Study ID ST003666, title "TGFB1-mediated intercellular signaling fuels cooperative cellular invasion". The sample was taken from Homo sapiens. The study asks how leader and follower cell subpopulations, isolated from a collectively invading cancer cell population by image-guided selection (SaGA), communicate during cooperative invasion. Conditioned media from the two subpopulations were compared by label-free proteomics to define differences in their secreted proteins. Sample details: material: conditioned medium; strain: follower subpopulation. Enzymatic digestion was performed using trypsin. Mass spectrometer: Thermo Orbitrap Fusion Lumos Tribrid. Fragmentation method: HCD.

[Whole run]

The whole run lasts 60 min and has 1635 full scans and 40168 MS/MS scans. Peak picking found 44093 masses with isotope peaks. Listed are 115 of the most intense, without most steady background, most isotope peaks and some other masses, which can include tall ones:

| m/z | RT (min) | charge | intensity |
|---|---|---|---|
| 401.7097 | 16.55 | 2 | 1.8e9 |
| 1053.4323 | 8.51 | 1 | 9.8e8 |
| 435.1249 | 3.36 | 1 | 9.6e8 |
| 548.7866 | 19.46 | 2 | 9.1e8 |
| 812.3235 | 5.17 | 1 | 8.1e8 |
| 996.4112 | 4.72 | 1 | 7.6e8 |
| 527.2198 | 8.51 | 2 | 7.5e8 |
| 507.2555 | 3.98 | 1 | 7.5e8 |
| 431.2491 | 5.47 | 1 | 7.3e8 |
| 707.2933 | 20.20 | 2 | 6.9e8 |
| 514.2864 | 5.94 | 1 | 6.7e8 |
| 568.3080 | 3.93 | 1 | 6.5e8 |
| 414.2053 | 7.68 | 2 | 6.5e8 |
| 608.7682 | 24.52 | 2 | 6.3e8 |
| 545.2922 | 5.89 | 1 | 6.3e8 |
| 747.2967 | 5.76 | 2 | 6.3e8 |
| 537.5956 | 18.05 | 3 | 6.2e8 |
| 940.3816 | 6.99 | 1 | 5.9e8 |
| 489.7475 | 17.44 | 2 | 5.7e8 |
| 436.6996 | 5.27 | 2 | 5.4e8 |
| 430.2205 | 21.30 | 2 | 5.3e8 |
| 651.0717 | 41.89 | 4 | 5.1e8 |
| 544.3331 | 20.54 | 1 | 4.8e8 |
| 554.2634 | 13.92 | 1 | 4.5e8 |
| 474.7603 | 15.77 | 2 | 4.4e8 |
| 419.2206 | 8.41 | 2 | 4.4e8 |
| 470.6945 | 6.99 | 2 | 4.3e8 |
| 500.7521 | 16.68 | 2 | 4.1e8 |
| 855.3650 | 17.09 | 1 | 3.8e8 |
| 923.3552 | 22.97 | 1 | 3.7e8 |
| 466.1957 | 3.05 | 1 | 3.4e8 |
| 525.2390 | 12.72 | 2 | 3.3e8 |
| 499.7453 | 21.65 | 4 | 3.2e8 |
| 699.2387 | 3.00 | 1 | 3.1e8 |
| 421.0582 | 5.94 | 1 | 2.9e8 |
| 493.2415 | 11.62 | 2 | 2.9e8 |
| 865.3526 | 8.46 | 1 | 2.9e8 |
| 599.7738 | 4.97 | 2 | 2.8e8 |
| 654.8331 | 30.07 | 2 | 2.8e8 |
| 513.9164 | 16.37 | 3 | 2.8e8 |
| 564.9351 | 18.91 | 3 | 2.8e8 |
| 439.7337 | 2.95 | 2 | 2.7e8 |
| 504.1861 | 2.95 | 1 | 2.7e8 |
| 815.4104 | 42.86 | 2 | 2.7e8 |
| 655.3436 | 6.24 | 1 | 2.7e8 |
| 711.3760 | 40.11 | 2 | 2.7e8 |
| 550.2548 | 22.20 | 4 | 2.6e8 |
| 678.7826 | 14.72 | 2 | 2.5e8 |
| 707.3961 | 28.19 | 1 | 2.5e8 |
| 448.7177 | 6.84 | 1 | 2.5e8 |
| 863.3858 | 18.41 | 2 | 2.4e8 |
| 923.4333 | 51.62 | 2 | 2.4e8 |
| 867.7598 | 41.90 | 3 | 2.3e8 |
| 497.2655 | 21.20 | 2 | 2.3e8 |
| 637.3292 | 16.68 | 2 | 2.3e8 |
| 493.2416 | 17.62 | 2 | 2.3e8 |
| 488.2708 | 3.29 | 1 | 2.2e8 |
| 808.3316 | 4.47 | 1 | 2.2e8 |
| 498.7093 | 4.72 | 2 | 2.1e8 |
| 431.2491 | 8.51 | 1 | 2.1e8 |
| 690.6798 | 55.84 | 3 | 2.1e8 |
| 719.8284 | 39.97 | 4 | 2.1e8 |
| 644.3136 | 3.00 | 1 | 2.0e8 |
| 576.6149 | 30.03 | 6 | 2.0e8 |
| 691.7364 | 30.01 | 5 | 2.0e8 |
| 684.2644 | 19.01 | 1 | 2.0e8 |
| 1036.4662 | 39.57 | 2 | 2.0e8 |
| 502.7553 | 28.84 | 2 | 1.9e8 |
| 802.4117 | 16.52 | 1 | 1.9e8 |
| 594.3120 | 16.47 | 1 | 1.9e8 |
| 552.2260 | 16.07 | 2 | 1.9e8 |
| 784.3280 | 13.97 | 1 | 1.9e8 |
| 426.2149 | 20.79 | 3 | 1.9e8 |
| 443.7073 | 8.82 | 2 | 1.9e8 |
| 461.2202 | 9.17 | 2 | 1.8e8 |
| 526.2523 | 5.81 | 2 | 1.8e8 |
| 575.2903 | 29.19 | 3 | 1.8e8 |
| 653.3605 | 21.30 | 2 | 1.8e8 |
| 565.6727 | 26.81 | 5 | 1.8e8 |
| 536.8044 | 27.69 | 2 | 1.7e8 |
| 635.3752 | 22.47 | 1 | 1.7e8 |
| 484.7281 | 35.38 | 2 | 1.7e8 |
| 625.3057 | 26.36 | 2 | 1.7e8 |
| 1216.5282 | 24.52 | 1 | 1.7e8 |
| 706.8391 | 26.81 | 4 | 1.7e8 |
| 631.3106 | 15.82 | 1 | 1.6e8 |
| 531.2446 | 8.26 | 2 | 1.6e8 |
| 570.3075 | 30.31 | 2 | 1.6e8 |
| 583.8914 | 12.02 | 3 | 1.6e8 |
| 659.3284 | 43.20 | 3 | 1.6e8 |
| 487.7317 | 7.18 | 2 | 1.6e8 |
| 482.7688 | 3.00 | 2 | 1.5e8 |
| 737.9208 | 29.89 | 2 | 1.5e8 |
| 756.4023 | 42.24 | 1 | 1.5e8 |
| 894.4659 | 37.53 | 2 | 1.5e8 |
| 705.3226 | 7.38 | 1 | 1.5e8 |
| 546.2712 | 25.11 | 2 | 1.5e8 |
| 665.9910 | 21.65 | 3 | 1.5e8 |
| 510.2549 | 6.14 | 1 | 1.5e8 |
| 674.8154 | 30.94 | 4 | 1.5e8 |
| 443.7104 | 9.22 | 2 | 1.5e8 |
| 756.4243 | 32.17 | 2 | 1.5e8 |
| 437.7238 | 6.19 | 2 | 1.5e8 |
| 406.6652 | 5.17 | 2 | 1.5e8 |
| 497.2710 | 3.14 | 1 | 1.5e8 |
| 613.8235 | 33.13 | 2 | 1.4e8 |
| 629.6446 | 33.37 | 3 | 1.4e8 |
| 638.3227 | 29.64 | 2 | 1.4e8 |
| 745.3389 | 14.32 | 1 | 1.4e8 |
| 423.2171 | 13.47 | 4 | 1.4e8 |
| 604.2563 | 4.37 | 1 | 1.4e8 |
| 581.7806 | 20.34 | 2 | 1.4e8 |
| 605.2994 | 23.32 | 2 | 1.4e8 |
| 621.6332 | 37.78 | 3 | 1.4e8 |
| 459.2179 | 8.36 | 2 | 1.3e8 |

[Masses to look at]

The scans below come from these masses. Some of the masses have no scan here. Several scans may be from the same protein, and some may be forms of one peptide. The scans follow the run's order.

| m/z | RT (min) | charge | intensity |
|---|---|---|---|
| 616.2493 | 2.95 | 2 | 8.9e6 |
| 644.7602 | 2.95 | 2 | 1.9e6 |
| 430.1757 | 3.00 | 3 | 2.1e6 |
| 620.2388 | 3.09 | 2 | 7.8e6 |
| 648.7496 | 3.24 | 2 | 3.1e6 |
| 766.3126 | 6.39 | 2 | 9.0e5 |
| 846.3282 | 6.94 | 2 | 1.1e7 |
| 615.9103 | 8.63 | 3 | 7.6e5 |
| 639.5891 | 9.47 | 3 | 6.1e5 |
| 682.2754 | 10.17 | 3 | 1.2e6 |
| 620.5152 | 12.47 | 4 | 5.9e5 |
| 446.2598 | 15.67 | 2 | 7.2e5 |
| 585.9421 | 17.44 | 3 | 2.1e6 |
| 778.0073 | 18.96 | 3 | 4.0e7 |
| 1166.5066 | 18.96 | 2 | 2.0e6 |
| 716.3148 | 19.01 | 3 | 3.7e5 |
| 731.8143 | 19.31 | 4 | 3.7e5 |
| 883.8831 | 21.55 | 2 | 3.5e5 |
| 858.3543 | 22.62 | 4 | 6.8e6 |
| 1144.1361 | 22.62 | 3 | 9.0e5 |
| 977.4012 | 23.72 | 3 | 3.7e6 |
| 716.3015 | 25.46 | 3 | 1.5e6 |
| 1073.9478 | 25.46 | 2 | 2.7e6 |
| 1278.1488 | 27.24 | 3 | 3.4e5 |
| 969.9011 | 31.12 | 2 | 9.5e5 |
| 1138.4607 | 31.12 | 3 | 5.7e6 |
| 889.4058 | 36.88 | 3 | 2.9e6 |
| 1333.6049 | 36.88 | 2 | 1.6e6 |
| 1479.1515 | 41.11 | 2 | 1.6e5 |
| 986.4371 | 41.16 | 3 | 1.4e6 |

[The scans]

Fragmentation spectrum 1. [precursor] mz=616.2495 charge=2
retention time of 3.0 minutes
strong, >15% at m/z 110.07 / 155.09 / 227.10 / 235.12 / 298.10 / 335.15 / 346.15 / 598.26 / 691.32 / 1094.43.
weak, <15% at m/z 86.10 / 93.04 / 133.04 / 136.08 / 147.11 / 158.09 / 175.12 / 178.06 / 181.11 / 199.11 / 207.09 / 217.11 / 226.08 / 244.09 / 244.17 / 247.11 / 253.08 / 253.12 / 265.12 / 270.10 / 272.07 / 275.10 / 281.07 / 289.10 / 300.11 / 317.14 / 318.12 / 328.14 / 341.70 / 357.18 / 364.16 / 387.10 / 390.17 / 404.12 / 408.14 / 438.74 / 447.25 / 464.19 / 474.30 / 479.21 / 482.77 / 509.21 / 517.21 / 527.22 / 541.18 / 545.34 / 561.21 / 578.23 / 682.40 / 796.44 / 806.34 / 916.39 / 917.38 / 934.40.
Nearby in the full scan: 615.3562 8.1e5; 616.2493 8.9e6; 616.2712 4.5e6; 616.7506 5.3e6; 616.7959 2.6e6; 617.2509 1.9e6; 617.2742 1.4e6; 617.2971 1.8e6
Likeliest peptide: HC[Carbamidomethyl]QDINEC[Carbamidomethyl]R
Est. probability: 99%
Protein: Latent-transforming growth factor beta-binding protein 2 (LTBP2, Q14767)
Interpreted peaks:
ion	m/z
y1	175.12
y2	335.15
y3	464.19
y4	578.23
y5	691.32
y6	806.34
y7	934.40
y8	1094.43
b2	298.10
b4	541.18
y1-NH3	158.09
y2-H2O	317.14
y2-NH3	318.12
y4-NH3	561.21
y7-H2O	916.39
y7-NH3	917.38
b3-H2O	408.14
a2	270.10
int. QD	244.09
int. C[Carbamidomethyl]Q	289.10
int. QDI	357.18
int. C[Carbamidomethyl]QD	404.12
int. C[Carbamidomethyl]QDI	517.21
imm L/I	86.10
imm H	110.07
imm C(cam)	133.04

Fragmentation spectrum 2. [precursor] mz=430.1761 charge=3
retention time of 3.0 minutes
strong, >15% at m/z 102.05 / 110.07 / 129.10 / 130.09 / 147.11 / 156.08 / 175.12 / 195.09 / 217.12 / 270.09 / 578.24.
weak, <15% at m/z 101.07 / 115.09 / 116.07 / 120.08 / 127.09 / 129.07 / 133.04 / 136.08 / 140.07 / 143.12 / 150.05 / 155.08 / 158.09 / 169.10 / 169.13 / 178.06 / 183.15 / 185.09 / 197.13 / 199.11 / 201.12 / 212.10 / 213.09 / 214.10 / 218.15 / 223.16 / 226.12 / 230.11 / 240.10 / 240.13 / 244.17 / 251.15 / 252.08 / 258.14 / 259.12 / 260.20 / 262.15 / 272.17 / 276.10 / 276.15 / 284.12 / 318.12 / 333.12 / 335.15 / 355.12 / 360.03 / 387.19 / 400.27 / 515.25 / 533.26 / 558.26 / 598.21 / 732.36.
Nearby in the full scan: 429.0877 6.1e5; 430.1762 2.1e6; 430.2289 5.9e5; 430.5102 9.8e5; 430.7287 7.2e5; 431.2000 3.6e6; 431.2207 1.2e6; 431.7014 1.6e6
Relative to scan 1, this peptide measures about 57.02 Da heavier. Shared peaks include scan 1's y1, y2 and y4. Shifted by that mass: scan 1's b2 to 355.12 (b3 here), b4 to 598.21 (b5 here).
Likeliest peptide: GHC[Carbamidomethyl]QDINEC[Carbamidomethyl]R
Est. probability: 99%
Protein: Latent-transforming growth factor beta-binding protein 2 (LTBP2, Q14767)
Interpreted peaks:
ion	m/z
y1	175.12
y2	335.15
y4	578.24
b2	195.09
b3	355.12
b3^2	178.06
b5	598.21
y1-NH3	158.09
y2-NH3	318.12
imm Q	101.07
imm E	102.05
imm H	110.07
imm C(cam)	133.04

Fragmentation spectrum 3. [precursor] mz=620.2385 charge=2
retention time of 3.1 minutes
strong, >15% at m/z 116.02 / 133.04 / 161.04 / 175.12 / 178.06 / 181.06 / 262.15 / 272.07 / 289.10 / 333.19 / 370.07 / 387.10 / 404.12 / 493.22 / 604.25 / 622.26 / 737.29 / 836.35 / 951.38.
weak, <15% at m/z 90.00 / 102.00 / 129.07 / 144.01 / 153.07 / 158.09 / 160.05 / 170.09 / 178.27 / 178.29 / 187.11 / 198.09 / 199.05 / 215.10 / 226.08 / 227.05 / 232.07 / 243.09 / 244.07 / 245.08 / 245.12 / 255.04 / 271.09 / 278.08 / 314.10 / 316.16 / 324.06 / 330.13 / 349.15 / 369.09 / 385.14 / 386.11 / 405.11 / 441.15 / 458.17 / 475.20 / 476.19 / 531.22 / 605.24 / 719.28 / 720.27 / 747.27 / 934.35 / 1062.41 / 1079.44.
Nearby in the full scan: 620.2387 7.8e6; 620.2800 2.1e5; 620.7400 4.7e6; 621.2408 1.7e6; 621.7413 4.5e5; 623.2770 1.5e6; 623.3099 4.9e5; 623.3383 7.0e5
Likeliest peptide: C[Carbamidomethyl]QDVDEC[Carbamidomethyl]ASR
Est. probability: 99%
Protein: Latent-transforming growth factor beta-binding protein 2 (LTBP2, Q14767)
Interpreted peaks:
ion	m/z
y1	175.12
y2	262.15
y3	333.19
y4	493.22
y5	622.26
y6	737.29
y7	836.35
y8	951.38
y8^2	476.19
y9	1079.44
b2	289.10
b3	404.12
y1-NH3	158.09
y2-NH3	245.12
y3-NH3	316.16
y4-H2O	475.20
y5-H2O	604.25
y6-H2O	719.28
y6-NH3	720.27
y8-NH3	934.35
y9-NH3	1062.41
y9-H2O^2	531.22
b2-H2O	271.09
b2-NH3	272.07
b3-H2O	386.11
b3-NH3	387.10
a1	133.04
int. DV-CO	187.11
int. DV	215.10
int. C[Carbamidomethyl]A	232.07
int. DE	245.08
int. DVD	330.13

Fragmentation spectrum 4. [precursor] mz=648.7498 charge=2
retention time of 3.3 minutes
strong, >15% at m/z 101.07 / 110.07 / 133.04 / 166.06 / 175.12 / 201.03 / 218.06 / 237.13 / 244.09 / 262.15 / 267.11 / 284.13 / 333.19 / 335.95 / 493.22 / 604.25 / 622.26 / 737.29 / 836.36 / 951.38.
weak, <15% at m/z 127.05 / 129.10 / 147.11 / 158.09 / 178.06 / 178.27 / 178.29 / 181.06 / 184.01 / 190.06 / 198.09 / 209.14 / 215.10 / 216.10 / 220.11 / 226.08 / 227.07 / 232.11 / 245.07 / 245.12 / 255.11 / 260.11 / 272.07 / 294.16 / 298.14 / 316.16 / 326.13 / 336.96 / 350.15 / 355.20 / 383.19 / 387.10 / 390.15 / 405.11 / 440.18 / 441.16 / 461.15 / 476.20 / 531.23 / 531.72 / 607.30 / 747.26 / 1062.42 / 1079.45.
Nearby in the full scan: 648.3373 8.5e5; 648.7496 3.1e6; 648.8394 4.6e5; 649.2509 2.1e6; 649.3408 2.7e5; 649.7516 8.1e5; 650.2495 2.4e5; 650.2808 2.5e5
Against scan 3, the neutral mass is about 57.02 Da heavier. Recurring here: scan 3's y3, y4, y5, y6, y7, y8, y8^2 and y9. Moved by the same mass: that scan's b3 to 461.15 (b4 here).
Likeliest peptide: GC[Carbamidomethyl]QDVDEC[Carbamidomethyl]ASR
Est. probability: 99%
Protein: Latent-transforming growth factor beta-binding protein 2 (LTBP2, Q14767)
Interpreted peaks:
ion	m/z
y1	175.12
y2	262.15
y3	333.19
y4	493.22
y5	622.26
y6	737.29
y7	836.36
y8	951.38
y8^2	476.20
y9	1079.45
b2	218.06
b4	461.15
y1-NH3	158.09
y2-NH3	245.12
y3-NH3	316.16
y5-H2O	604.25
y9-NH3	1062.42
y9-H2O^2	531.23
y9-NH3^2	531.72
a2	190.06
int. DV	215.10
int. QD-CO	216.10
int. DE-H2O	227.07
int. QD	244.09
int. DE	245.07
int. DEC[Carbamidomethyl]-H2O	387.10
int. DEC[Carbamidomethyl]	405.11
imm Q	101.07
imm C(cam)	133.04

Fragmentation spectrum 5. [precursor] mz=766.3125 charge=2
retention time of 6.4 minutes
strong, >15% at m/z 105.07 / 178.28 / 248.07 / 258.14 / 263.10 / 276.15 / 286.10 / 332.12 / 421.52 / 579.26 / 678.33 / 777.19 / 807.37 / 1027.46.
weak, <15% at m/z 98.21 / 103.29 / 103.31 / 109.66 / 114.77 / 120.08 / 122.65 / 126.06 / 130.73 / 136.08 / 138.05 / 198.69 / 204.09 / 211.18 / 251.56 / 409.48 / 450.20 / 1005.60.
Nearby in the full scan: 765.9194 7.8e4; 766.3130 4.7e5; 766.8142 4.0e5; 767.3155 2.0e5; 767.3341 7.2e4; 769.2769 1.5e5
Likeliest peptide: SC[Carbamidomethyl]EQGYEVTSDEK
Est. probability: 99%
Protein: Latent-transforming growth factor beta-binding protein 2 (LTBP2, Q14767)
Interpreted peaks:
ion	m/z
y2	276.15
y5	579.26
y6	678.33
y7	807.37
y9	1027.46
b2	248.07
y2-H2O	258.14
imm Y	136.08

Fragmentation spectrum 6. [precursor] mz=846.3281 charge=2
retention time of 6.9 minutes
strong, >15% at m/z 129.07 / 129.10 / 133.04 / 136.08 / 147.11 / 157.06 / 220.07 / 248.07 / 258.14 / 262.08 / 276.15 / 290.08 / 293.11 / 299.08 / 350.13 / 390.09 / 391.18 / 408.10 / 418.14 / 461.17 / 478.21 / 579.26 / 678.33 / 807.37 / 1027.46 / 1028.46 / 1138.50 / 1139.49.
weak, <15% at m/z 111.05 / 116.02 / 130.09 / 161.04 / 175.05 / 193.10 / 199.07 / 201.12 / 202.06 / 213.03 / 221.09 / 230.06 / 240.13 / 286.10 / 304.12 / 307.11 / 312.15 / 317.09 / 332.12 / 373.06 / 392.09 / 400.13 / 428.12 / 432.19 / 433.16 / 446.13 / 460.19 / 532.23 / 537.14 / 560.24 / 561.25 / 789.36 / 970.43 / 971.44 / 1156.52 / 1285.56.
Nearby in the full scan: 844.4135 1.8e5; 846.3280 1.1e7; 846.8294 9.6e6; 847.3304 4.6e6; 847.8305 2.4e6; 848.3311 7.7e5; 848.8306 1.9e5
Relative to scan 5, this peptide measures about 160.03 Da heavier. The peaks in common include that scan's y2, y5, y6, y7 and y9. Moved by the same mass: that scan's b2 to 408.10 (b3 here).
Likeliest peptide: C[Carbamidomethyl]SC[Carbamidomethyl]EQGYEVTSDEK
Est. probability: 99%
Protein: Latent-transforming growth factor beta-binding protein 2 (LTBP2, Q14767)
Interpreted peaks:
ion	m/z
y1	147.11
y2	276.15
y3	391.18
y4	478.21
y5	579.26
y6	678.33
y7	807.37
y8	970.43
y9	1027.46
b2	248.07
b3	408.10
b4	537.14
y1-H2O	129.10
y1-NH3	130.09
y2-H2O	258.14
y5-H2O	561.25
y7-H2O	789.36
y10-NH3	1138.50
b2-H2O	230.06
b3-H2O	390.09
a1	133.04
a2	220.07
int. GY-CO	193.10
int. VT	201.12
int. GY	221.09
int. C[Carbamidomethyl]E-CO	262.08
int. TSD-H2O	286.10
int. C[Carbamidomethyl]E	290.08
int. YE	293.11
int. TSD	304.12
int. GYE	350.13
int. C[Carbamidomethyl]EQ-H2O	400.13
int. C[Carbamidomethyl]EQ	418.14
imm Y	136.08
y10-NH3 isotope	1139.49

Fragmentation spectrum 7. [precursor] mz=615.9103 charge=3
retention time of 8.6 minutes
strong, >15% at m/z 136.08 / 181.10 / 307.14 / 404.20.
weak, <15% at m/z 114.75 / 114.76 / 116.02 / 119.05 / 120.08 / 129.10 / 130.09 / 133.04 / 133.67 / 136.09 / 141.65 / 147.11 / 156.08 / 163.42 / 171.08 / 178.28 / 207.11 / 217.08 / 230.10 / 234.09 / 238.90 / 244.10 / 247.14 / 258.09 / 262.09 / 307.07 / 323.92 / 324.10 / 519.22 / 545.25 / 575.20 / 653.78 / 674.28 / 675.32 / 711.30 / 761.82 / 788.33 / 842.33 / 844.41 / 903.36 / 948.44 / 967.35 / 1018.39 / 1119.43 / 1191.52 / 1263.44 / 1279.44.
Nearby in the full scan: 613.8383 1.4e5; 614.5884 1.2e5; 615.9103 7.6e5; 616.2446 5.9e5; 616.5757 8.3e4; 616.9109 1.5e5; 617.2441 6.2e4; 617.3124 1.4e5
Likeliest peptide: YC[Carbamidomethyl]TDDNEC[Carbamidomethyl]LRDPC[Carbamidomethyl]K
Est. probability: 99%
Protein: Latent-transforming growth factor beta-binding protein 2 (LTBP2, Q14767)
Interpreted peaks:
ion	m/z
y1	147.11
y2	307.14
y3	404.20
y4	519.22
y5	675.32
y7	948.44
y9	1191.52
y10^2	653.78
y12^2	761.82
b2	324.10
y1-H2O	129.10
y1-NH3	130.09
int. TD	217.08
int. PC[Carbamidomethyl]-CO	230.10
int. C[Carbamidomethyl]T-CO	234.09
int. PC[Carbamidomethyl]	258.09
int. C[Carbamidomethyl]T	262.09
int. C[Carbamidomethyl]LRD	545.25
imm C(cam)	133.04
imm Y	136.08

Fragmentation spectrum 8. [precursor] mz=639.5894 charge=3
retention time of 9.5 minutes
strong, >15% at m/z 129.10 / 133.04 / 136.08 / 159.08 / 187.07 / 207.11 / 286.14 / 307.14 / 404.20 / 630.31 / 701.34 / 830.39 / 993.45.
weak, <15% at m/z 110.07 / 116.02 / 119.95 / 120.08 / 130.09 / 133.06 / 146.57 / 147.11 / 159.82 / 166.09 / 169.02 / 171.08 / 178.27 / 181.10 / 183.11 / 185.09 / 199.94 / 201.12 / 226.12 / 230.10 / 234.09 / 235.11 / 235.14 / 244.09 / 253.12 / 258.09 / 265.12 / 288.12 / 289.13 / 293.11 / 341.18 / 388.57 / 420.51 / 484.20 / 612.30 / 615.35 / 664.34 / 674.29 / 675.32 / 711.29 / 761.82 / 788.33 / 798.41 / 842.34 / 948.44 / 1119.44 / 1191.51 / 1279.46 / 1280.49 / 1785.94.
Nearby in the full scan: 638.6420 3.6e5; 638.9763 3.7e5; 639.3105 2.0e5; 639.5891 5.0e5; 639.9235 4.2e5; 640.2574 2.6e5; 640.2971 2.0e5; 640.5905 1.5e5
Compared with scan 7, this peptide measures about 71.04 Da heavier. The peaks in common include that scan's y1, y2, y3, y5, y7 and y12^2.
Likeliest peptide: AYC[Carbamidomethyl]TDDNEC[Carbamidomethyl]LRDPC[Carbamidomethyl]K
Est. probability: 99%
Protein: Latent-transforming growth factor beta-binding protein 2 (LTBP2, Q14767)
Interpreted peaks:
ion	m/z
y1	147.11
y2	307.14
y3	404.20
y5	675.32
y7	948.44
y11^2	711.29
y12^2	761.82
b2	235.11
y1-H2O	129.10
y1-NH3	130.09
y2-H2O	289.13
a2	207.11
imm C(cam)	133.04
imm Y	136.08

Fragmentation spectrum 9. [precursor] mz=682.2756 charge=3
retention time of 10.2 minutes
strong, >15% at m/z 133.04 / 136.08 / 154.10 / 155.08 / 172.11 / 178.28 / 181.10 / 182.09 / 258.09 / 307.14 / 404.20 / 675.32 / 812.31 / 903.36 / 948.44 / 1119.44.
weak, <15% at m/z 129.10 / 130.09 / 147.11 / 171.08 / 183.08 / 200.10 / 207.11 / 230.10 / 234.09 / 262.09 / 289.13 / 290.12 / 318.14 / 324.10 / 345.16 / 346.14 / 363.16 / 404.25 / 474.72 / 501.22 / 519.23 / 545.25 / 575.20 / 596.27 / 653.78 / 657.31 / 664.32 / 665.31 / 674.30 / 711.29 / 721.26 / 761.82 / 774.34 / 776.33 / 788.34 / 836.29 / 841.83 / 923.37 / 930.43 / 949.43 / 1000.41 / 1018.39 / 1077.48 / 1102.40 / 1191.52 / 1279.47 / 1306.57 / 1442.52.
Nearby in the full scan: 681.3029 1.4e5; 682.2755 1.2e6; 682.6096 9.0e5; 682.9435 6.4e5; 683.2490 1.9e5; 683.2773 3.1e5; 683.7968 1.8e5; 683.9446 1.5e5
Relative to scan 8, this peptide measures about 128.06 Da heavier. Shared peaks include that scan's y1, y2, y3, y5, y7, y11^2 and y12^2. Shifted by that mass: scan 8's b2 to 363.16 (b3 here).
Likeliest peptide: QAYC[Carbamidomethyl]TDDNEC[Carbamidomethyl]LRDPC[Carbamidomethyl]K
Est. probability: 99%
Protein: Latent-transforming growth factor beta-binding protein 2 (LTBP2, Q14767)
Interpreted peaks:
ion	m/z
y1	147.11
y2	307.14
y3	404.20
y4	519.23
y5	675.32
y7	948.44
y7^2	474.72
y8	1077.48
y9	1191.52
y9^2	596.27
y10^2	653.78
y11^2	711.29
y12^2	761.82
y13^2	841.83
y14^2	923.37
b2	200.10
b3	363.16
y1-H2O	129.10
y1-NH3	130.09
y2-NH3	290.12
y5-H2O	657.31
y7-H2O	930.43
b2-H2O	182.09
b2-NH3	183.08
b3-H2O	345.16
b3-NH3	346.14
b6-H2O	721.26
b7-H2O	836.29
b13-H2O^2	812.31
a2	172.11
int. PC[Carbamidomethyl]-CO	230.10
int. C[Carbamidomethyl]T-CO	234.09
int. PC[Carbamidomethyl]	258.09
int. C[Carbamidomethyl]T	262.09
int. YC[Carbamidomethyl]	324.10
int. C[Carbamidomethyl]LRD	545.25
imm C(cam)	133.04
imm Y	136.08

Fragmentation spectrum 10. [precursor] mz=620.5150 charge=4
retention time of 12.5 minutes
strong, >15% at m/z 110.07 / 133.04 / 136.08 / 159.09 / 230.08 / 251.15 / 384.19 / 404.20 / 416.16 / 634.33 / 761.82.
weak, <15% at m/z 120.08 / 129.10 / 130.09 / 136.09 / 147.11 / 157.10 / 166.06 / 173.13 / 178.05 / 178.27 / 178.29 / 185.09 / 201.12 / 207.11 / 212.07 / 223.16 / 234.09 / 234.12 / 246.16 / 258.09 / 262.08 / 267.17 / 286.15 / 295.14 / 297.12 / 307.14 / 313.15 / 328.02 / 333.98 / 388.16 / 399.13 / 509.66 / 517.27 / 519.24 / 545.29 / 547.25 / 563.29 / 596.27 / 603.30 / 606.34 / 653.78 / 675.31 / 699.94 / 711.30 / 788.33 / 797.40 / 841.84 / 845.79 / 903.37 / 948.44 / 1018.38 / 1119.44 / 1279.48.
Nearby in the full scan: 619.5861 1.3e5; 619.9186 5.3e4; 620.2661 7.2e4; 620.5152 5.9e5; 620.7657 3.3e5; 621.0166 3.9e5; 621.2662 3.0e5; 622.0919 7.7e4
Relative to scan 9, the neutral mass is about 434.23 Da heavier. The peaks in common include that scan's y3, y5, y7, y9^2, y10^2, y11^2, y12^2 and y13^2. Moved by the same mass: scan 9's b2 to 634.33 (b6 here), b3 to 797.40 (b7 here).
Likeliest peptide: LHPSQAYC[Carbamidomethyl]TDDNEC[Carbamidomethyl]LRDPC[Carbamidomethyl]K
Est. probability: 99%
Protein: Latent-transforming growth factor beta-binding protein 2 (LTBP2, Q14767)
Interpreted peaks:
ion	m/z
y1	147.11
y2	307.14
y3	404.20
y5	675.31
y7	948.44
y9^2	596.27
y10^2	653.78
y11^2	711.30
y12^2	761.82
y13^2	841.84
b2	251.15
b5	563.29
b6	634.33
b7	797.40
y1-H2O	129.10
y1-NH3	130.09
b5-H2O	545.29
a2	223.16
a6	606.34
int. PS-CO	157.10
int. PS	185.09
int. DN	230.08
int. PC[Carbamidomethyl]	258.09
int. PSQ-H2O	295.14
int. PSQ	313.15
int. PSQA	384.19
int. PSQAY	547.25
imm H	110.07
imm C(cam)	133.04
imm Y	136.08

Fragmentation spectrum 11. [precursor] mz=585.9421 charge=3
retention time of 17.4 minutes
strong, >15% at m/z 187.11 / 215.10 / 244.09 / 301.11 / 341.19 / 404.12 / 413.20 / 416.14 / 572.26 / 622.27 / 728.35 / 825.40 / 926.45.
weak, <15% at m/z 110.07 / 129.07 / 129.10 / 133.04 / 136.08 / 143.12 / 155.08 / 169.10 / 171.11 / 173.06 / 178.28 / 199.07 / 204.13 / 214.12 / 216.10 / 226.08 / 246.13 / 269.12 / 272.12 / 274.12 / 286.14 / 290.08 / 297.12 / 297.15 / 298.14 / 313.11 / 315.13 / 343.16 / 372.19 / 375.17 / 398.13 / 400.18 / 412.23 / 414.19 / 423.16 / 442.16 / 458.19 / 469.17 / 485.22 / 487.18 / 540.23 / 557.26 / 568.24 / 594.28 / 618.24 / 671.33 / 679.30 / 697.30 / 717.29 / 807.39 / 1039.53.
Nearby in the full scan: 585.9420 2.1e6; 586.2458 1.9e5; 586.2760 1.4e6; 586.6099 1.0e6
Likeliest peptide: VDVNEC[Carbamidomethyl]LTPGVC[Carbamidomethyl]AHGK
Est. probability: 99%
Protein: Latent-transforming growth factor beta-binding protein 2 (LTBP2, Q14767)
Interpreted peaks:
ion	m/z
y2	204.13
y3	341.19
y4	412.23
y5	572.26
y6	671.33
y7	728.35
y8	825.40
y8^2	413.20
y9	926.45
y10	1039.53
b2	215.10
b5	557.26
b6	717.29
y1-H2O	129.10
b5-NH3	540.23
a2	187.11
int. PG	155.08
int. VN	214.12
int. NE-CO	216.10
int. NE-H2O	226.08
int. NE	244.09
int. C[Carbamidomethyl]L-CO	246.13
int. C[Carbamidomethyl]L	274.12
int. EC[Carbamidomethyl]	290.08
int. VNE	343.16
int. C[Carbamidomethyl]LT	375.17
int. NEC[Carbamidomethyl]	404.12
int. DVNE	458.19
int. PGVC[Carbamidomethyl]A	485.22
int. PGVC[Carbamidomethyl]AH	622.27
imm H	110.07
imm C(cam)	133.04

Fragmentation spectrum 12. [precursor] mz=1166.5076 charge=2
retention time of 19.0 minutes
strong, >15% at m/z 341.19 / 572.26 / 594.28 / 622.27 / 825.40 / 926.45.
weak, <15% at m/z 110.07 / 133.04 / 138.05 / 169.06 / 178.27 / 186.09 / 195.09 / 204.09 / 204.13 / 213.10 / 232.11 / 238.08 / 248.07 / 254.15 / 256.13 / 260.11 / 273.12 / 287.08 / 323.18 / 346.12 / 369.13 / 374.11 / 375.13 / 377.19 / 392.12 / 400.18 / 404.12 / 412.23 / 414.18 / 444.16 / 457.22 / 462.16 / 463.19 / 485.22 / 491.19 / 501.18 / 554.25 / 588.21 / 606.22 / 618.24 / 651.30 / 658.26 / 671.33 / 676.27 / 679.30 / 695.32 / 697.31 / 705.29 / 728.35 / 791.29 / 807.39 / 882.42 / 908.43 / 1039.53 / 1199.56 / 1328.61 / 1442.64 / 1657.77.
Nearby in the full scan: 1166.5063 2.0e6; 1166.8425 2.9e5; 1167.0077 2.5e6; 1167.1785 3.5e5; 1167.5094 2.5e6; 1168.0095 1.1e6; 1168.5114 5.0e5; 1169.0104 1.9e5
Compared with scan 11, this peptide measures about 576.20 Da heavier. Recurring here: scan 11's y3, y4, y5, y6, y7, y8, y9 and y10. Moved by the same mass: that scan's b2 to 791.29 (b8 here).
Likeliest peptide: GQSGSC[Carbamidomethyl]VDVNEC[Carbamidomethyl]LTPGVC[Carbamidomethyl]AHGK
Est. probability: 99%
Protein: Latent-transforming growth factor beta-binding protein 2 (LTBP2, Q14767)
Interpreted peaks:
ion	m/z
y2	204.13
y3	341.19
y4	412.23
y5	572.26
y6	671.33
y7	728.35
y8	825.40
y9	926.45
y10	1039.53
y11	1199.56
y12	1328.61
y13	1442.64
b2	186.09
b3	273.12
b7	676.27
b8	791.29
y3-H2O	323.18
y9-H2O	908.43
b2-NH3	169.06
b7-H2O	658.26
int. HG	195.09
int. C[Carbamidomethyl]V-CO	232.11
int. SC[Carbamidomethyl]	248.07
int. PGV	254.15
int. TPG	256.13
int. C[Carbamidomethyl]V	260.11
int. C[Carbamidomethyl]AH	369.13
int. C[Carbamidomethyl]VD	375.13
int. SGSC[Carbamidomethyl]	392.12
int. NEC[Carbamidomethyl]	404.12
int. PGVC[Carbamidomethyl]	414.18
int. SC[Carbamidomethyl]VD	462.16
int. PGVC[Carbamidomethyl]A	485.22
int. PGVC[Carbamidomethyl]AH	622.27
imm H	110.07
imm C(cam)	133.04

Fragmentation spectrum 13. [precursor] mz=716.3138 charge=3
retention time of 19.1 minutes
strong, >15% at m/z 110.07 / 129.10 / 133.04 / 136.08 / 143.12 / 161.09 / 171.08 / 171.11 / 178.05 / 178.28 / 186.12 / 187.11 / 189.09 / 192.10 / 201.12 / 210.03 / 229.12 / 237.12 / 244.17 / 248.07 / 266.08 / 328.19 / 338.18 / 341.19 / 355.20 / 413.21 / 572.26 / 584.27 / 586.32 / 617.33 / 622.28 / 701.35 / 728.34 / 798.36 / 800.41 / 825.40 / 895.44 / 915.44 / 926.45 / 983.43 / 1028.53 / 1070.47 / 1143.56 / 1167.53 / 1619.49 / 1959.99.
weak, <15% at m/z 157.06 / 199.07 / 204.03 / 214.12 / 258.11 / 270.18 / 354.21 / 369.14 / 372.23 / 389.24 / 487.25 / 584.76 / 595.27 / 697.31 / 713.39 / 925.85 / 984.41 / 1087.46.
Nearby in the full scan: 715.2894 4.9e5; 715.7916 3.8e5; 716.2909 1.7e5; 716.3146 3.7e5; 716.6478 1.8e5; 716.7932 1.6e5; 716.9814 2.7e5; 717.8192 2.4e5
Relative to scan 12, the neutral mass is about 185.08 Da lighter. The peaks in common include scan 12's y3, y5, y7, y8 and y9.
Likeliest peptide: SGSC[Carbamidomethyl]VDVNEC[Carbamidomethyl]LTPGVC[Carbamidomethyl]AHGK
Est. probability: 90%
Protein: Latent-transforming growth factor beta-binding protein 2 (LTBP2, Q14767)
Interpreted peaks:
ion	m/z
y3	341.19
y5	572.26
y7	728.34
y8	825.40
y8^2	413.21
y9	926.45
y1-H2O	129.10
y2-H2O	186.12
y2-NH3	187.11
imm H	110.07
imm C(cam)	133.04

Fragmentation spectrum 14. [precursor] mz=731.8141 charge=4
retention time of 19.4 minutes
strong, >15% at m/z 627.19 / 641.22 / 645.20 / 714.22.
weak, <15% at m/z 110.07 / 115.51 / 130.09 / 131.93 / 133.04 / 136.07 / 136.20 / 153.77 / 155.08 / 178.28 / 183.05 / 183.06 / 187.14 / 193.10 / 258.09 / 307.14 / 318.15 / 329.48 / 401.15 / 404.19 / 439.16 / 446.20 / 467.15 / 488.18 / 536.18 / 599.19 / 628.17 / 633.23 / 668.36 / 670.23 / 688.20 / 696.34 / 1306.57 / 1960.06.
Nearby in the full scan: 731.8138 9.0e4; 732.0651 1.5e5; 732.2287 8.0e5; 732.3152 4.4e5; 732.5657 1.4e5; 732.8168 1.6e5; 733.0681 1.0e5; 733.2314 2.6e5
Against scan 10, this peptide measures about 445.20 Da heavier. Recurring here: that scan's y2 and y3. Shifted by that mass: that scan's b2 to 696.34 (b6 here).
Likeliest peptide: PGYQLHPSQAYC[Carbamidomethyl]TDDNEC[Carbamidomethyl]LRDPC[Carbamidomethyl]K
Est. probability: 90%
Protein: Latent-transforming growth factor beta-binding protein 2 (LTBP2, Q14767)
Interpreted peaks:
ion	m/z
y2	307.14
y3	404.19
b2	155.08
b3	318.15
b4	446.20
b6	696.34
y1-NH3	130.09
imm H	110.07
imm C(cam)	133.04
imm Y	136.07

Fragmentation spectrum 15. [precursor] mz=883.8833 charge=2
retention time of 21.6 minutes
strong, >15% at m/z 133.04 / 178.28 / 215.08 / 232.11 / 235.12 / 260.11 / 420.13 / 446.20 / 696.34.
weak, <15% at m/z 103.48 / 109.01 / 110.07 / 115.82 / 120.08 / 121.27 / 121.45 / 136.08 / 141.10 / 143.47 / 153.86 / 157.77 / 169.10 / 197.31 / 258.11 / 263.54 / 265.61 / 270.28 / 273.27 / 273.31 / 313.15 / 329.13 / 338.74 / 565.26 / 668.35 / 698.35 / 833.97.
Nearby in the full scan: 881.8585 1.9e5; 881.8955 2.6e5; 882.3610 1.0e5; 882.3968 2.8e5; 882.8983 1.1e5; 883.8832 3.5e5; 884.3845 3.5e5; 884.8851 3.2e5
Likeliest peptide: C[Carbamidomethyl]VC[Carbamidomethyl]SPGYQLHPSQAY
Est. probability: 55%
Lower-ranked matches: none of these 45%
Protein: Latent-transforming growth factor beta-binding protein 2 (LTBP2, Q14767), if the peptide is right
Interpreted peaks:
ion	m/z
y5	565.26
b2	260.11
b3	420.13
a1	133.04
a2	232.11
int. PGYQ	446.20
int. PGYQLH	696.34
imm H	110.07
imm Y	136.08

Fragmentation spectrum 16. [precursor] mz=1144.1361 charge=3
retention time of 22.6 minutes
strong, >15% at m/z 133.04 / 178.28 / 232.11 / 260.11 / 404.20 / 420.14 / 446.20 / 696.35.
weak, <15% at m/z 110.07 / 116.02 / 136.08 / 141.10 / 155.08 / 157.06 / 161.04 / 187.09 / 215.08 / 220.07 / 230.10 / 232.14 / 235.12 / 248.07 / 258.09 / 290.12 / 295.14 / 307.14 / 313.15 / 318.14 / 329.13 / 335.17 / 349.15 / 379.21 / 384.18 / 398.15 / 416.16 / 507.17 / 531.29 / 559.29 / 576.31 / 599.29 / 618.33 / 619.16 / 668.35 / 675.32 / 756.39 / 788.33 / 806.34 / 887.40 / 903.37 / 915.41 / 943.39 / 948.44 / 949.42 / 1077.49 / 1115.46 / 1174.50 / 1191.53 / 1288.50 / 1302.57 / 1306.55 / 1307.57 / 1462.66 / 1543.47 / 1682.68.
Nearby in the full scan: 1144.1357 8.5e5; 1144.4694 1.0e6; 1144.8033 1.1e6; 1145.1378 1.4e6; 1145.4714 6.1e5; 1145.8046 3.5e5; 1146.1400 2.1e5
Compared with scan 10, the neutral mass is about 951.36 Da heavier. The peaks in common include that scan's y2, y3, y5 and y7.
Likeliest peptide: C[Carbamidomethyl]VC[Carbamidomethyl]SPGYQLHPSQAYC[Carbamidomethyl]TDDNEC[Carbamidomethyl]LRDPC[Carbamidomethyl]K
Est. probability: 90%
Protein: Latent-transforming growth factor beta-binding protein 2 (LTBP2, Q14767)
Interpreted peaks:
ion	m/z
y2	307.14
y3	404.20
y5	675.32
y7	948.44
y8	1077.49
y9	1191.53
y10	1306.55
y13	1682.68
b2	260.11
b3	420.14
b4	507.17
y2-NH3	290.12
y9-NH3	1174.50
a1	133.04
a2	232.11
int. PG	155.08
int. C[Carbamidomethyl]S-CO	220.07
int. PC[Carbamidomethyl]-CO	230.10
int. HP	235.12
int. C[Carbamidomethyl]S	248.07
int. PC[Carbamidomethyl]	258.09
int. PSQ-H2O	295.14
int. PSQ	313.15
int. PGY	318.14
int. GYQ	349.15
int. QLH	379.21
int. PGYQ	446.20
int. PGYQL	559.29
int. PGYQLH	696.35
imm H	110.07
imm Y	136.08

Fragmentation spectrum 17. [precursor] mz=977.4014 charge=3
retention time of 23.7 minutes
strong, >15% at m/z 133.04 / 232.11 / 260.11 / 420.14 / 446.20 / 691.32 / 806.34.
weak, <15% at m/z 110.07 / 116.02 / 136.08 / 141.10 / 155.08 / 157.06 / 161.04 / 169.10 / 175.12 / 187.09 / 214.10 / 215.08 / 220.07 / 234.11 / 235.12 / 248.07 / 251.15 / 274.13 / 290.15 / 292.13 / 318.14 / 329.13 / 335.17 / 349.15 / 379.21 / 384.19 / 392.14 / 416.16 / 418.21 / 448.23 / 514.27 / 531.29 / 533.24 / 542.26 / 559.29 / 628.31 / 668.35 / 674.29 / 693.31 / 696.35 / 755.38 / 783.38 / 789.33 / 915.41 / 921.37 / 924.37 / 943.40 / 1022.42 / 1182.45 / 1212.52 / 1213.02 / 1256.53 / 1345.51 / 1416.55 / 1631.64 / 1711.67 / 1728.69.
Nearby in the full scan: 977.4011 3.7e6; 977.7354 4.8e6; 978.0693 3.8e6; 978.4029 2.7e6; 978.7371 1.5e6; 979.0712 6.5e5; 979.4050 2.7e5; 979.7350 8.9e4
Relative to scan 16, this peptide measures about 500.20 Da lighter. The peaks in common include that scan's b2 and b3. Moved by the same mass: scan 16's y5 to 175.12 (y1 here), y7 to 448.23 (y3 here), y9 to 691.32 (y5 here), y10 to 806.34 (y6 here), y13 to 1182.45 (y9 here).
Likeliest peptide: C[Carbamidomethyl]VC[Carbamidomethyl]SPGYQLHPSQAYC[Carbamidomethyl]TDDNEC[Carbamidomethyl]LR
Est. probability: 99%
Protein: Latent-transforming growth factor beta-binding protein 2 (LTBP2, Q14767)
Interpreted peaks:
ion	m/z
y1	175.12
y3	448.23
y5	691.32
y6	806.34
y7	921.37
y8	1022.42
y9	1182.45
y10	1345.51
y11	1416.55
y13	1631.64
y14	1728.69
y20^2	1212.52
b2	260.11
b3	420.14
y5-NH3	674.29
y14-NH3	1711.67
y15-H2O^2	924.37
a1	133.04
a2	232.11
a3	392.14
int. PG	155.08
int. C[Carbamidomethyl]S-CO	220.07
int. HP	235.12
int. C[Carbamidomethyl]S	248.07
int. LH	251.15
int. YQ	292.13
int. PGY	318.14
int. GYQ	349.15
int. QLH	379.21
int. PSQA	384.19
int. PGYQ	446.20
int. PGYQL	559.29
int. PGYQLH	696.35
imm H	110.07
imm Y	136.08
y20^2 isotope	1213.02

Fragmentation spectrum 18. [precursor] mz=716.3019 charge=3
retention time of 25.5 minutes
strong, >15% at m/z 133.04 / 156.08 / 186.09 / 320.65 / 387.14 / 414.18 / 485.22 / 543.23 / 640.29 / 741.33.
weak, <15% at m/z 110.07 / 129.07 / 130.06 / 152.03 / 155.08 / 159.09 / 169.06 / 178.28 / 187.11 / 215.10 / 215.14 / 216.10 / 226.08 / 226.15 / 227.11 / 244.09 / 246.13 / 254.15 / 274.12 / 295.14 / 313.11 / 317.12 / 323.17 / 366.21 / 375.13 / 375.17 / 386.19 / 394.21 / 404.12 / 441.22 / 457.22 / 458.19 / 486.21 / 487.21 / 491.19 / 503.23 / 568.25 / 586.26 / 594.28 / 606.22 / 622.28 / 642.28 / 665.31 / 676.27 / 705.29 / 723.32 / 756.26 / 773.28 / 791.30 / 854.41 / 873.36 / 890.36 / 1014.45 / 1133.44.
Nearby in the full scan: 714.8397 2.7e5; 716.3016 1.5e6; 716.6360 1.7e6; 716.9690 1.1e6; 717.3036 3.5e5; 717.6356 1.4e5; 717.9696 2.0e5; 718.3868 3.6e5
Compared with scan 12, this peptide measures about 185.12 Da lighter. Recurring here: that scan's b2, b7 and b8. Shifted by that mass: that scan's y3 to 156.08 (y1 here), y4 to 227.11 (y2 here), y5 to 387.14 (y3 here), y6 to 486.21 (y4 here), y7 to 543.23 (y5 here).
Likeliest peptide: GQSGSC[Carbamidomethyl]VDVNEC[Carbamidomethyl]LTPGVC[Carbamidomethyl]AH
Est. probability: 99%
Protein: Latent-transforming growth factor beta-binding protein 2 (LTBP2, Q14767)
Interpreted peaks:
ion	m/z
y1	156.08
y2	227.11
y3	387.14
y4	486.21
y5	543.23
y6	640.29
y6^2	320.65
y7	741.33
y8	854.41
y9	1014.45
b2	186.09
b7	676.27
b8	791.30
b9	890.36
b11	1133.44
y7-H2O	723.32
b2-NH3	169.06
b4-NH3	313.11
b8-H2O	773.28
int. PG	155.08
int. VD-CO	187.11
int. VD	215.10
int. LT	215.14
int. QS	216.10
int. NE-H2O	226.08
int. NE	244.09
int. C[Carbamidomethyl]L-CO	246.13
int. PGV	254.15
int. C[Carbamidomethyl]L	274.12
int. GVC[Carbamidomethyl]	317.12
int. NEC[Carbamidomethyl]	404.12
int. PGVC[Carbamidomethyl]	414.18
int. DVNE	458.19
int. PGVC[Carbamidomethyl]A	485.22
imm H	110.07
imm C(cam)	133.04

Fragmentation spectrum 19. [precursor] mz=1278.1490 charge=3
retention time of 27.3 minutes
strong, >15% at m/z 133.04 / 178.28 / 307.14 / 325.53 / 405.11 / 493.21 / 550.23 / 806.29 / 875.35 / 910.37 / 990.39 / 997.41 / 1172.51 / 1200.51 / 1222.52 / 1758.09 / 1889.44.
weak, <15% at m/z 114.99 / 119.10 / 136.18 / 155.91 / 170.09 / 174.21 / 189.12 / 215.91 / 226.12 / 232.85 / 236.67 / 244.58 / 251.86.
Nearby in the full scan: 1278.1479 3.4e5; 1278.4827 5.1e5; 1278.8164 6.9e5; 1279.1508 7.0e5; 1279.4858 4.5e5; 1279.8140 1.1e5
Likeliest peptide: D[Dehydrated]C[Carbamidomethyl]DGGYRPSPLGDSC[Carbamidomethyl]EDVDEC[Carbamidomethyl]EDPQSSC[Carbamidomethyl]LGGEC[Carbamidomethyl]K
Est. probability: 20%
Lower-ranked matches: DC[Carbamidomethyl]D[Dehydrated]GGYRPSPLGDSC[Carbamidomethyl]EDVDEC[Carbamidomethyl]EDPQSSC[Carbamidomethyl]LGGEC[Carbamidomethyl]K 20%; none of these 60%
The fragments leave the site open.
Protein: Latent-transforming growth factor beta-binding protein 2 (LTBP2, Q14767), if the peptide is right
Interpreted peaks for the leading candidate:
ion	m/z
y2	307.14
y4	493.21
y5	550.23
y8	910.37
y9	997.41
y11	1222.52
b7	806.29
b9	990.39
b11	1200.51
a11	1172.51
int. PQ	226.12
int. C[Carbamidomethyl]ED	405.11
imm C(cam)	133.04

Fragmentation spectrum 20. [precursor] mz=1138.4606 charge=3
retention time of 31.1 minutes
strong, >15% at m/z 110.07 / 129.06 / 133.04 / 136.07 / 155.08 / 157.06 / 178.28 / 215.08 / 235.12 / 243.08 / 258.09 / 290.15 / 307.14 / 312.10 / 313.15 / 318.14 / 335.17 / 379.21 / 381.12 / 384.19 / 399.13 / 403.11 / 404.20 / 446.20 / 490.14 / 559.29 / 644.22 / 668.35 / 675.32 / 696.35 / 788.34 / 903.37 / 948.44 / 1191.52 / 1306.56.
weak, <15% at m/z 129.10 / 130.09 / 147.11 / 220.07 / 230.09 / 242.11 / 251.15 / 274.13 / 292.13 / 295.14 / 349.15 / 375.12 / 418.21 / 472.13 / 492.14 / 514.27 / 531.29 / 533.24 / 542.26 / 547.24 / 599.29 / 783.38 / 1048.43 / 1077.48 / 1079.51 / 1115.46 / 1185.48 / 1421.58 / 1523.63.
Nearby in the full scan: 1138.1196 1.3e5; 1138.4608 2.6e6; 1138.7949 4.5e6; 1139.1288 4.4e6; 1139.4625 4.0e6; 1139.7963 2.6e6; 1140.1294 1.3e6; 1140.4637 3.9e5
Against scan 16, the neutral mass is about 17.03 Da lighter. The peaks in common include that scan's y2, y3, y5, y7, y8, y9 and y10. Moved by the same mass: scan 16's b2 to 243.08, b3 to 403.11, b4 to 490.14.
Likeliest peptide: C[Pyro-carbamidomethyl]VC[Carbamidomethyl]SPGYQLHPSQAYC[Carbamidomethyl]TDDNEC[Carbamidomethyl]LRDPC[Carbamidomethyl]K
Est. probability: 75%
Lower-ranked matches: none of these 25%
Protein: Latent-transforming growth factor beta-binding protein 2 (LTBP2, Q14767), if the peptide is right
Interpreted peaks:
ion	m/z
y1	147.11
y2	307.14
y3	404.20
y5	675.32
y7	948.44
y8	1077.48
y9	1191.52
y10	1306.56
y11	1421.58
b2	243.08
b3	403.11
b4	490.14
b6	644.22
b9	1048.43
b10	1185.48
y1-H2O	129.10
y1-NH3	130.09
b4-H2O	472.13
a2	215.08
a3	375.12
int. SPG	242.11
int. PSQ-H2O	295.14
int. PSQ	313.15
int. PGY	318.14
int. GYQ	349.15
int. QLH	379.21
int. PSQA	384.19
int. PGYQ	446.20
int. C[Carbamidomethyl]TDD	492.14
int. PGYQL	559.29
int. PGYQLH	696.35
imm H	110.07
imm C(cam)	133.04
imm Y	136.07

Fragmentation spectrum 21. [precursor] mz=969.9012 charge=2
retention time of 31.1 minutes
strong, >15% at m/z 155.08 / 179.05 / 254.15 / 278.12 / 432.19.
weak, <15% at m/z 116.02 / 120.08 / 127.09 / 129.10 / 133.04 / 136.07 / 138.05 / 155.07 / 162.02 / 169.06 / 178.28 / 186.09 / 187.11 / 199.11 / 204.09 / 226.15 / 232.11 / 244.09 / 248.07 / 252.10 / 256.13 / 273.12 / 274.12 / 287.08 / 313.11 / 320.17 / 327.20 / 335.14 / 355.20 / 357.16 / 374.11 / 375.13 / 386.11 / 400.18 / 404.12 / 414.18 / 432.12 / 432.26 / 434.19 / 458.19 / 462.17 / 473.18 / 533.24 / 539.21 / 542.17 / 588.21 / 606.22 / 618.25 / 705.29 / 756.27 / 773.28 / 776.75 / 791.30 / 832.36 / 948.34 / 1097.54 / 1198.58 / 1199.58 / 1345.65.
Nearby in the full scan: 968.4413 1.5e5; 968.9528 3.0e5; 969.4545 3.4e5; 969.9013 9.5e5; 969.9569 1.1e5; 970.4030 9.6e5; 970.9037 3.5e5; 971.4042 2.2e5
Against scan 18, this peptide measures about 208.10 Da lighter. Shared peaks include that scan's b2 and b8. Shifted by that mass: that scan's y3 to 179.05 (y1 here), y4 to 278.12 (y2 here), y5 to 335.14 (y3 here), y6 to 432.19 (y4 here), y7 to 533.24 (y5 here).
Likeliest peptide: GQSGSC[Carbamidomethyl]VDVNEC[Carbamidomethyl]LTPGVC[Carbamidomethyl]
Est. probability: 90%
Protein: Latent-transforming growth factor beta-binding protein 2 (LTBP2, Q14767)
Interpreted peaks:
ion	m/z
y1	179.05
y2	278.12
y3	335.14
y4	432.19
y5	533.24
b2	186.09
b3	273.12
b8	791.30
y4-H2O	414.18
b2-NH3	169.06
b4-NH3	313.11
b8-H2O	773.28
int. PG-CO	127.09
int. PG	155.08
int. TP	199.11
int. NE	244.09
int. SC[Carbamidomethyl]	248.07
int. PGV	254.15
int. TPG	256.13
int. C[Carbamidomethyl]L	274.12
int. TPGV	355.20
int. DVNE	458.19
imm C(cam)	133.04

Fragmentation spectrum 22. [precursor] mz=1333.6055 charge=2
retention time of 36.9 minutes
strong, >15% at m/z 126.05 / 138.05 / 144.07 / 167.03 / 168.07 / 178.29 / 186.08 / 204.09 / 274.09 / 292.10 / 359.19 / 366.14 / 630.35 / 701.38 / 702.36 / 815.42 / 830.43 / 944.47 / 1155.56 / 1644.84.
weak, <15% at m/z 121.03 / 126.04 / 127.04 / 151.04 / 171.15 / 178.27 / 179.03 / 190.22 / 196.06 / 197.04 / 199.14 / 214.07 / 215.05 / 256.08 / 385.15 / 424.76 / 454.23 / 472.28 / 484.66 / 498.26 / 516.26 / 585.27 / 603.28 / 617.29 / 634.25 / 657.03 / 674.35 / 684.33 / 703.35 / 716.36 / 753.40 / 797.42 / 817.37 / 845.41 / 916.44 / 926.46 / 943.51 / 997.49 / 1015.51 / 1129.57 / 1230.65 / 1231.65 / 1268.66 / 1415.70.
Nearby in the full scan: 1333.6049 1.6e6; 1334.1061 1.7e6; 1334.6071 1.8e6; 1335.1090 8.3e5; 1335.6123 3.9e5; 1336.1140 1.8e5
Likeliest peptide: VVTDTWLEAGTIPDK with O-linked sugar of composition HexNAc2Hex2NeuAc1 (+1021.360 Da); the site is not settled
Est. probability: 90%
Protein: Latent-transforming growth factor beta-binding protein 2 (LTBP2, Q14767)
Interpreted peaks:
ion	m/z
y3	359.19
y4	472.28
y6	630.35
y7	701.38
y8	830.43
y9	943.51
b2	199.14
b5	516.26
b7	815.42
b8	944.47
b9	1015.51
b5-H2O	498.26
b6-H2O	684.33
b7-H2O	797.42
b8-H2O	926.46
b9-H2O	997.49
b11-H2O	1155.56
b12-H2O	1268.66
a2	171.15
ox HexNAc fragment	138.05
ox HexNAc fragment	144.07
ox HexNAc-2H2O	168.07
ox HexNAc-H2O	186.08
ox HexNAc	204.09
ox NeuAc-H2O	274.09
ox NeuAc	292.10
ox HexHexNAc	366.14
Y0	1644.84

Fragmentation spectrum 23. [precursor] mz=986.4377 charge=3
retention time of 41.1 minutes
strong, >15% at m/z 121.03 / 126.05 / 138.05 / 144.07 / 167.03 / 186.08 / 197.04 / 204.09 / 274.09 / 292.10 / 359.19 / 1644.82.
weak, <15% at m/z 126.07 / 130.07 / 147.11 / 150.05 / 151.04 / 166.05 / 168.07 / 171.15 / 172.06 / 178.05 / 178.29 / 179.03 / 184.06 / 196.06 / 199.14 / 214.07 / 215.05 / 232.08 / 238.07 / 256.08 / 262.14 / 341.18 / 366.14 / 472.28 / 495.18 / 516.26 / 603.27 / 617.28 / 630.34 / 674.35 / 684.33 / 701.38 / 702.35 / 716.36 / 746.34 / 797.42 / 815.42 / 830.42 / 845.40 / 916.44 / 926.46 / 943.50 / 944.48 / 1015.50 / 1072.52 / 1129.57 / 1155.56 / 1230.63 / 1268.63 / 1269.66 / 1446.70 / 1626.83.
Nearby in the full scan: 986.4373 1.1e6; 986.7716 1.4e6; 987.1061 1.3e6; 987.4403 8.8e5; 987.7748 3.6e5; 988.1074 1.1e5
Likeliest peptide: VVTDTWLEAGTIPDK, carrying O-linked sugar of composition HexNAc2Hex2NeuAc2 (+1312.455 Da) at an undetermined site
Est. probability: 90%
Protein: Latent-transforming growth factor beta-binding protein 2 (LTBP2, Q14767)
Interpreted peaks:
ion	m/z
y1	147.11
y2	262.14
y3	359.19
y4	472.28
y6	630.34
y7	701.38
y8	830.42
y9	943.50
y10	1129.57
y11	1230.63
y13	1446.70
b2	199.14
b5	516.26
b6	702.35
b7	815.42
b8	944.48
b9	1015.50
b10	1072.52
y3-H2O	341.18
b6-H2O	684.33
b7-H2O	797.42
b8-H2O	926.46
b11-H2O	1155.56
b12-H2O	1268.63
a2	171.15
a6	674.35
ox HexNAc fragment	138.05
ox HexNAc fragment	144.07
ox HexNAc-2H2O	168.07
ox HexNAc-H2O	186.08
ox HexNAc	204.09
ox NeuAc-H2O	274.09
ox NeuAc	292.10
ox HexHexNAc	366.14
Y0	1644.82

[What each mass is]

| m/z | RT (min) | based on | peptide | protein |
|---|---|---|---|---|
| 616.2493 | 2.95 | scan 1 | HC[Carbamidomethyl]QDINEC[Carbamidomethyl]R | LTBP2 |
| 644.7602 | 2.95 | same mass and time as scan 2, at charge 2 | GHC[Carbamidomethyl]QDINEC[Carbamidomethyl]R | LTBP2 |
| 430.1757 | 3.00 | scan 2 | GHC[Carbamidomethyl]QDINEC[Carbamidomethyl]R | LTBP2 |
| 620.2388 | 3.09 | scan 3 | C[Carbamidomethyl]QDVDEC[Carbamidomethyl]ASR | LTBP2 |
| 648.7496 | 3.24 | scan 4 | GC[Carbamidomethyl]QDVDEC[Carbamidomethyl]ASR | LTBP2 |
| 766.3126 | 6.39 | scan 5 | SC[Carbamidomethyl]EQGYEVTSDEK | LTBP2 |
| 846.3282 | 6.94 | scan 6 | C[Carbamidomethyl]SC[Carbamidomethyl]EQGYEVTSDEK | LTBP2 |
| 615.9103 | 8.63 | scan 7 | YC[Carbamidomethyl]TDDNEC[Carbamidomethyl]LRDPC[Carbamidomethyl]K | LTBP2 |
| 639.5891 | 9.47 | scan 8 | AYC[Carbamidomethyl]TDDNEC[Carbamidomethyl]LRDPC[Carbamidomethyl]K | LTBP2 |
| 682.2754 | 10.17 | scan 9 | QAYC[Carbamidomethyl]TDDNEC[Carbamidomethyl]LRDPC[Carbamidomethyl]K | LTBP2 |
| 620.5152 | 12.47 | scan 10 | LHPSQAYC[Carbamidomethyl]TDDNEC[Carbamidomethyl]LRDPC[Carbamidomethyl]K | LTBP2 |
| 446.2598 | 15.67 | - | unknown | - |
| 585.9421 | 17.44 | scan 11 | VDVNEC[Carbamidomethyl]LTPGVC[Carbamidomethyl]AHGK | LTBP2 |
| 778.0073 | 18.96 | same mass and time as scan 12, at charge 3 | GQSGSC[Carbamidomethyl]VDVNEC[Carbamidomethyl]LTPGVC[Carbamidomethyl]AHGK | LTBP2 |
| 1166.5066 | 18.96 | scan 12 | GQSGSC[Carbamidomethyl]VDVNEC[Carbamidomethyl]LTPGVC[Carbamidomethyl]AHGK | LTBP2 |
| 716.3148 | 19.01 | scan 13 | SGSC[Carbamidomethyl]VDVNEC[Carbamidomethyl]LTPGVC[Carbamidomethyl]AHGK | LTBP2 |
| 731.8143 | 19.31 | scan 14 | PGYQLHPSQAYC[Carbamidomethyl]TDDNEC[Carbamidomethyl]LRDPC[Carbamidomethyl]K | LTBP2 |
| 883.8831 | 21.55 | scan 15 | C[Carbamidomethyl]VC[Carbamidomethyl]SPGYQLHPSQAY (uncertain) | LTBP2, if the peptide is right |
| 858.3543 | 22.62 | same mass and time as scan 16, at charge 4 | C[Carbamidomethyl]VC[Carbamidomethyl]SPGYQLHPSQAYC[Carbamidomethyl]TDDNEC[Carbamidomethyl]LRDPC[Carbamidomethyl]K | LTBP2 |
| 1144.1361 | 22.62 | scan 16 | C[Carbamidomethyl]VC[Carbamidomethyl]SPGYQLHPSQAYC[Carbamidomethyl]TDDNEC[Carbamidomethyl]LRDPC[Carbamidomethyl]K | LTBP2 |
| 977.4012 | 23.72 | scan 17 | C[Carbamidomethyl]VC[Carbamidomethyl]SPGYQLHPSQAYC[Carbamidomethyl]TDDNEC[Carbamidomethyl]LR | LTBP2 |
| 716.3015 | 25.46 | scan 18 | GQSGSC[Carbamidomethyl]VDVNEC[Carbamidomethyl]LTPGVC[Carbamidomethyl]AH | LTBP2 |
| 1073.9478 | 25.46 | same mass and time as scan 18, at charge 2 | GQSGSC[Carbamidomethyl]VDVNEC[Carbamidomethyl]LTPGVC[Carbamidomethyl]AH | LTBP2 |
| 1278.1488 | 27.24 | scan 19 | D[Dehydrated]C[Carbamidomethyl]DGGYRPSPLGDSC[Carbamidomethyl]EDVDEC[Carbamidomethyl]EDPQSSC[Carbamidomethyl]LGGEC[Carbamidomethyl]K (only a guess) | LTBP2, if the peptide is right |
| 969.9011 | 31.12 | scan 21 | GQSGSC[Carbamidomethyl]VDVNEC[Carbamidomethyl]LTPGVC[Carbamidomethyl] | LTBP2 |
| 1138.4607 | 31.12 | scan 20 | C[Pyro-carbamidomethyl]VC[Carbamidomethyl]SPGYQLHPSQAYC[Carbamidomethyl]TDDNEC[Carbamidomethyl]LRDPC[Carbamidomethyl]K (uncertain) | LTBP2, if the peptide is right |
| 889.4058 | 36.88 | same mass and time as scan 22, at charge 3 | VVTDTWLEAGTIPDK + O-linked sugar of composition HexNAc2Hex2NeuAc1 (+1021.360 Da) (site open) | LTBP2 |
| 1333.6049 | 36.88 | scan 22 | VVTDTWLEAGTIPDK with O-linked sugar of composition HexNAc2Hex2NeuAc1 (+1021.360 Da); the site is not settled | LTBP2 |
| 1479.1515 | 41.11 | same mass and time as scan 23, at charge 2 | VVTDTWLEAGTIPDK plus O-linked sugar of composition HexNAc2Hex2NeuAc2 (+1312.455 Da), site not determined | LTBP2 |
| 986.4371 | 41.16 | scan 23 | VVTDTWLEAGTIPDK + O-linked sugar of composition HexNAc2Hex2NeuAc2 (+1312.455 Da) (site open) | LTBP2 |

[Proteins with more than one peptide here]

- Scans 1, 2, 3, 4, 5, 6, 7, 8, 9, 10, 11, 12, 13, 14, 16, 17, 18, 21, 22 and 23: 19 peptides of Latent-transforming growth factor beta-binding protein 2 (LTBP2, Q14767). These scans cover residues 775-789, 870-897, 966-975, 1003-1024 and 1034-1058 of its 1821 residues. Scans 15, 19 and 20 may belong here too.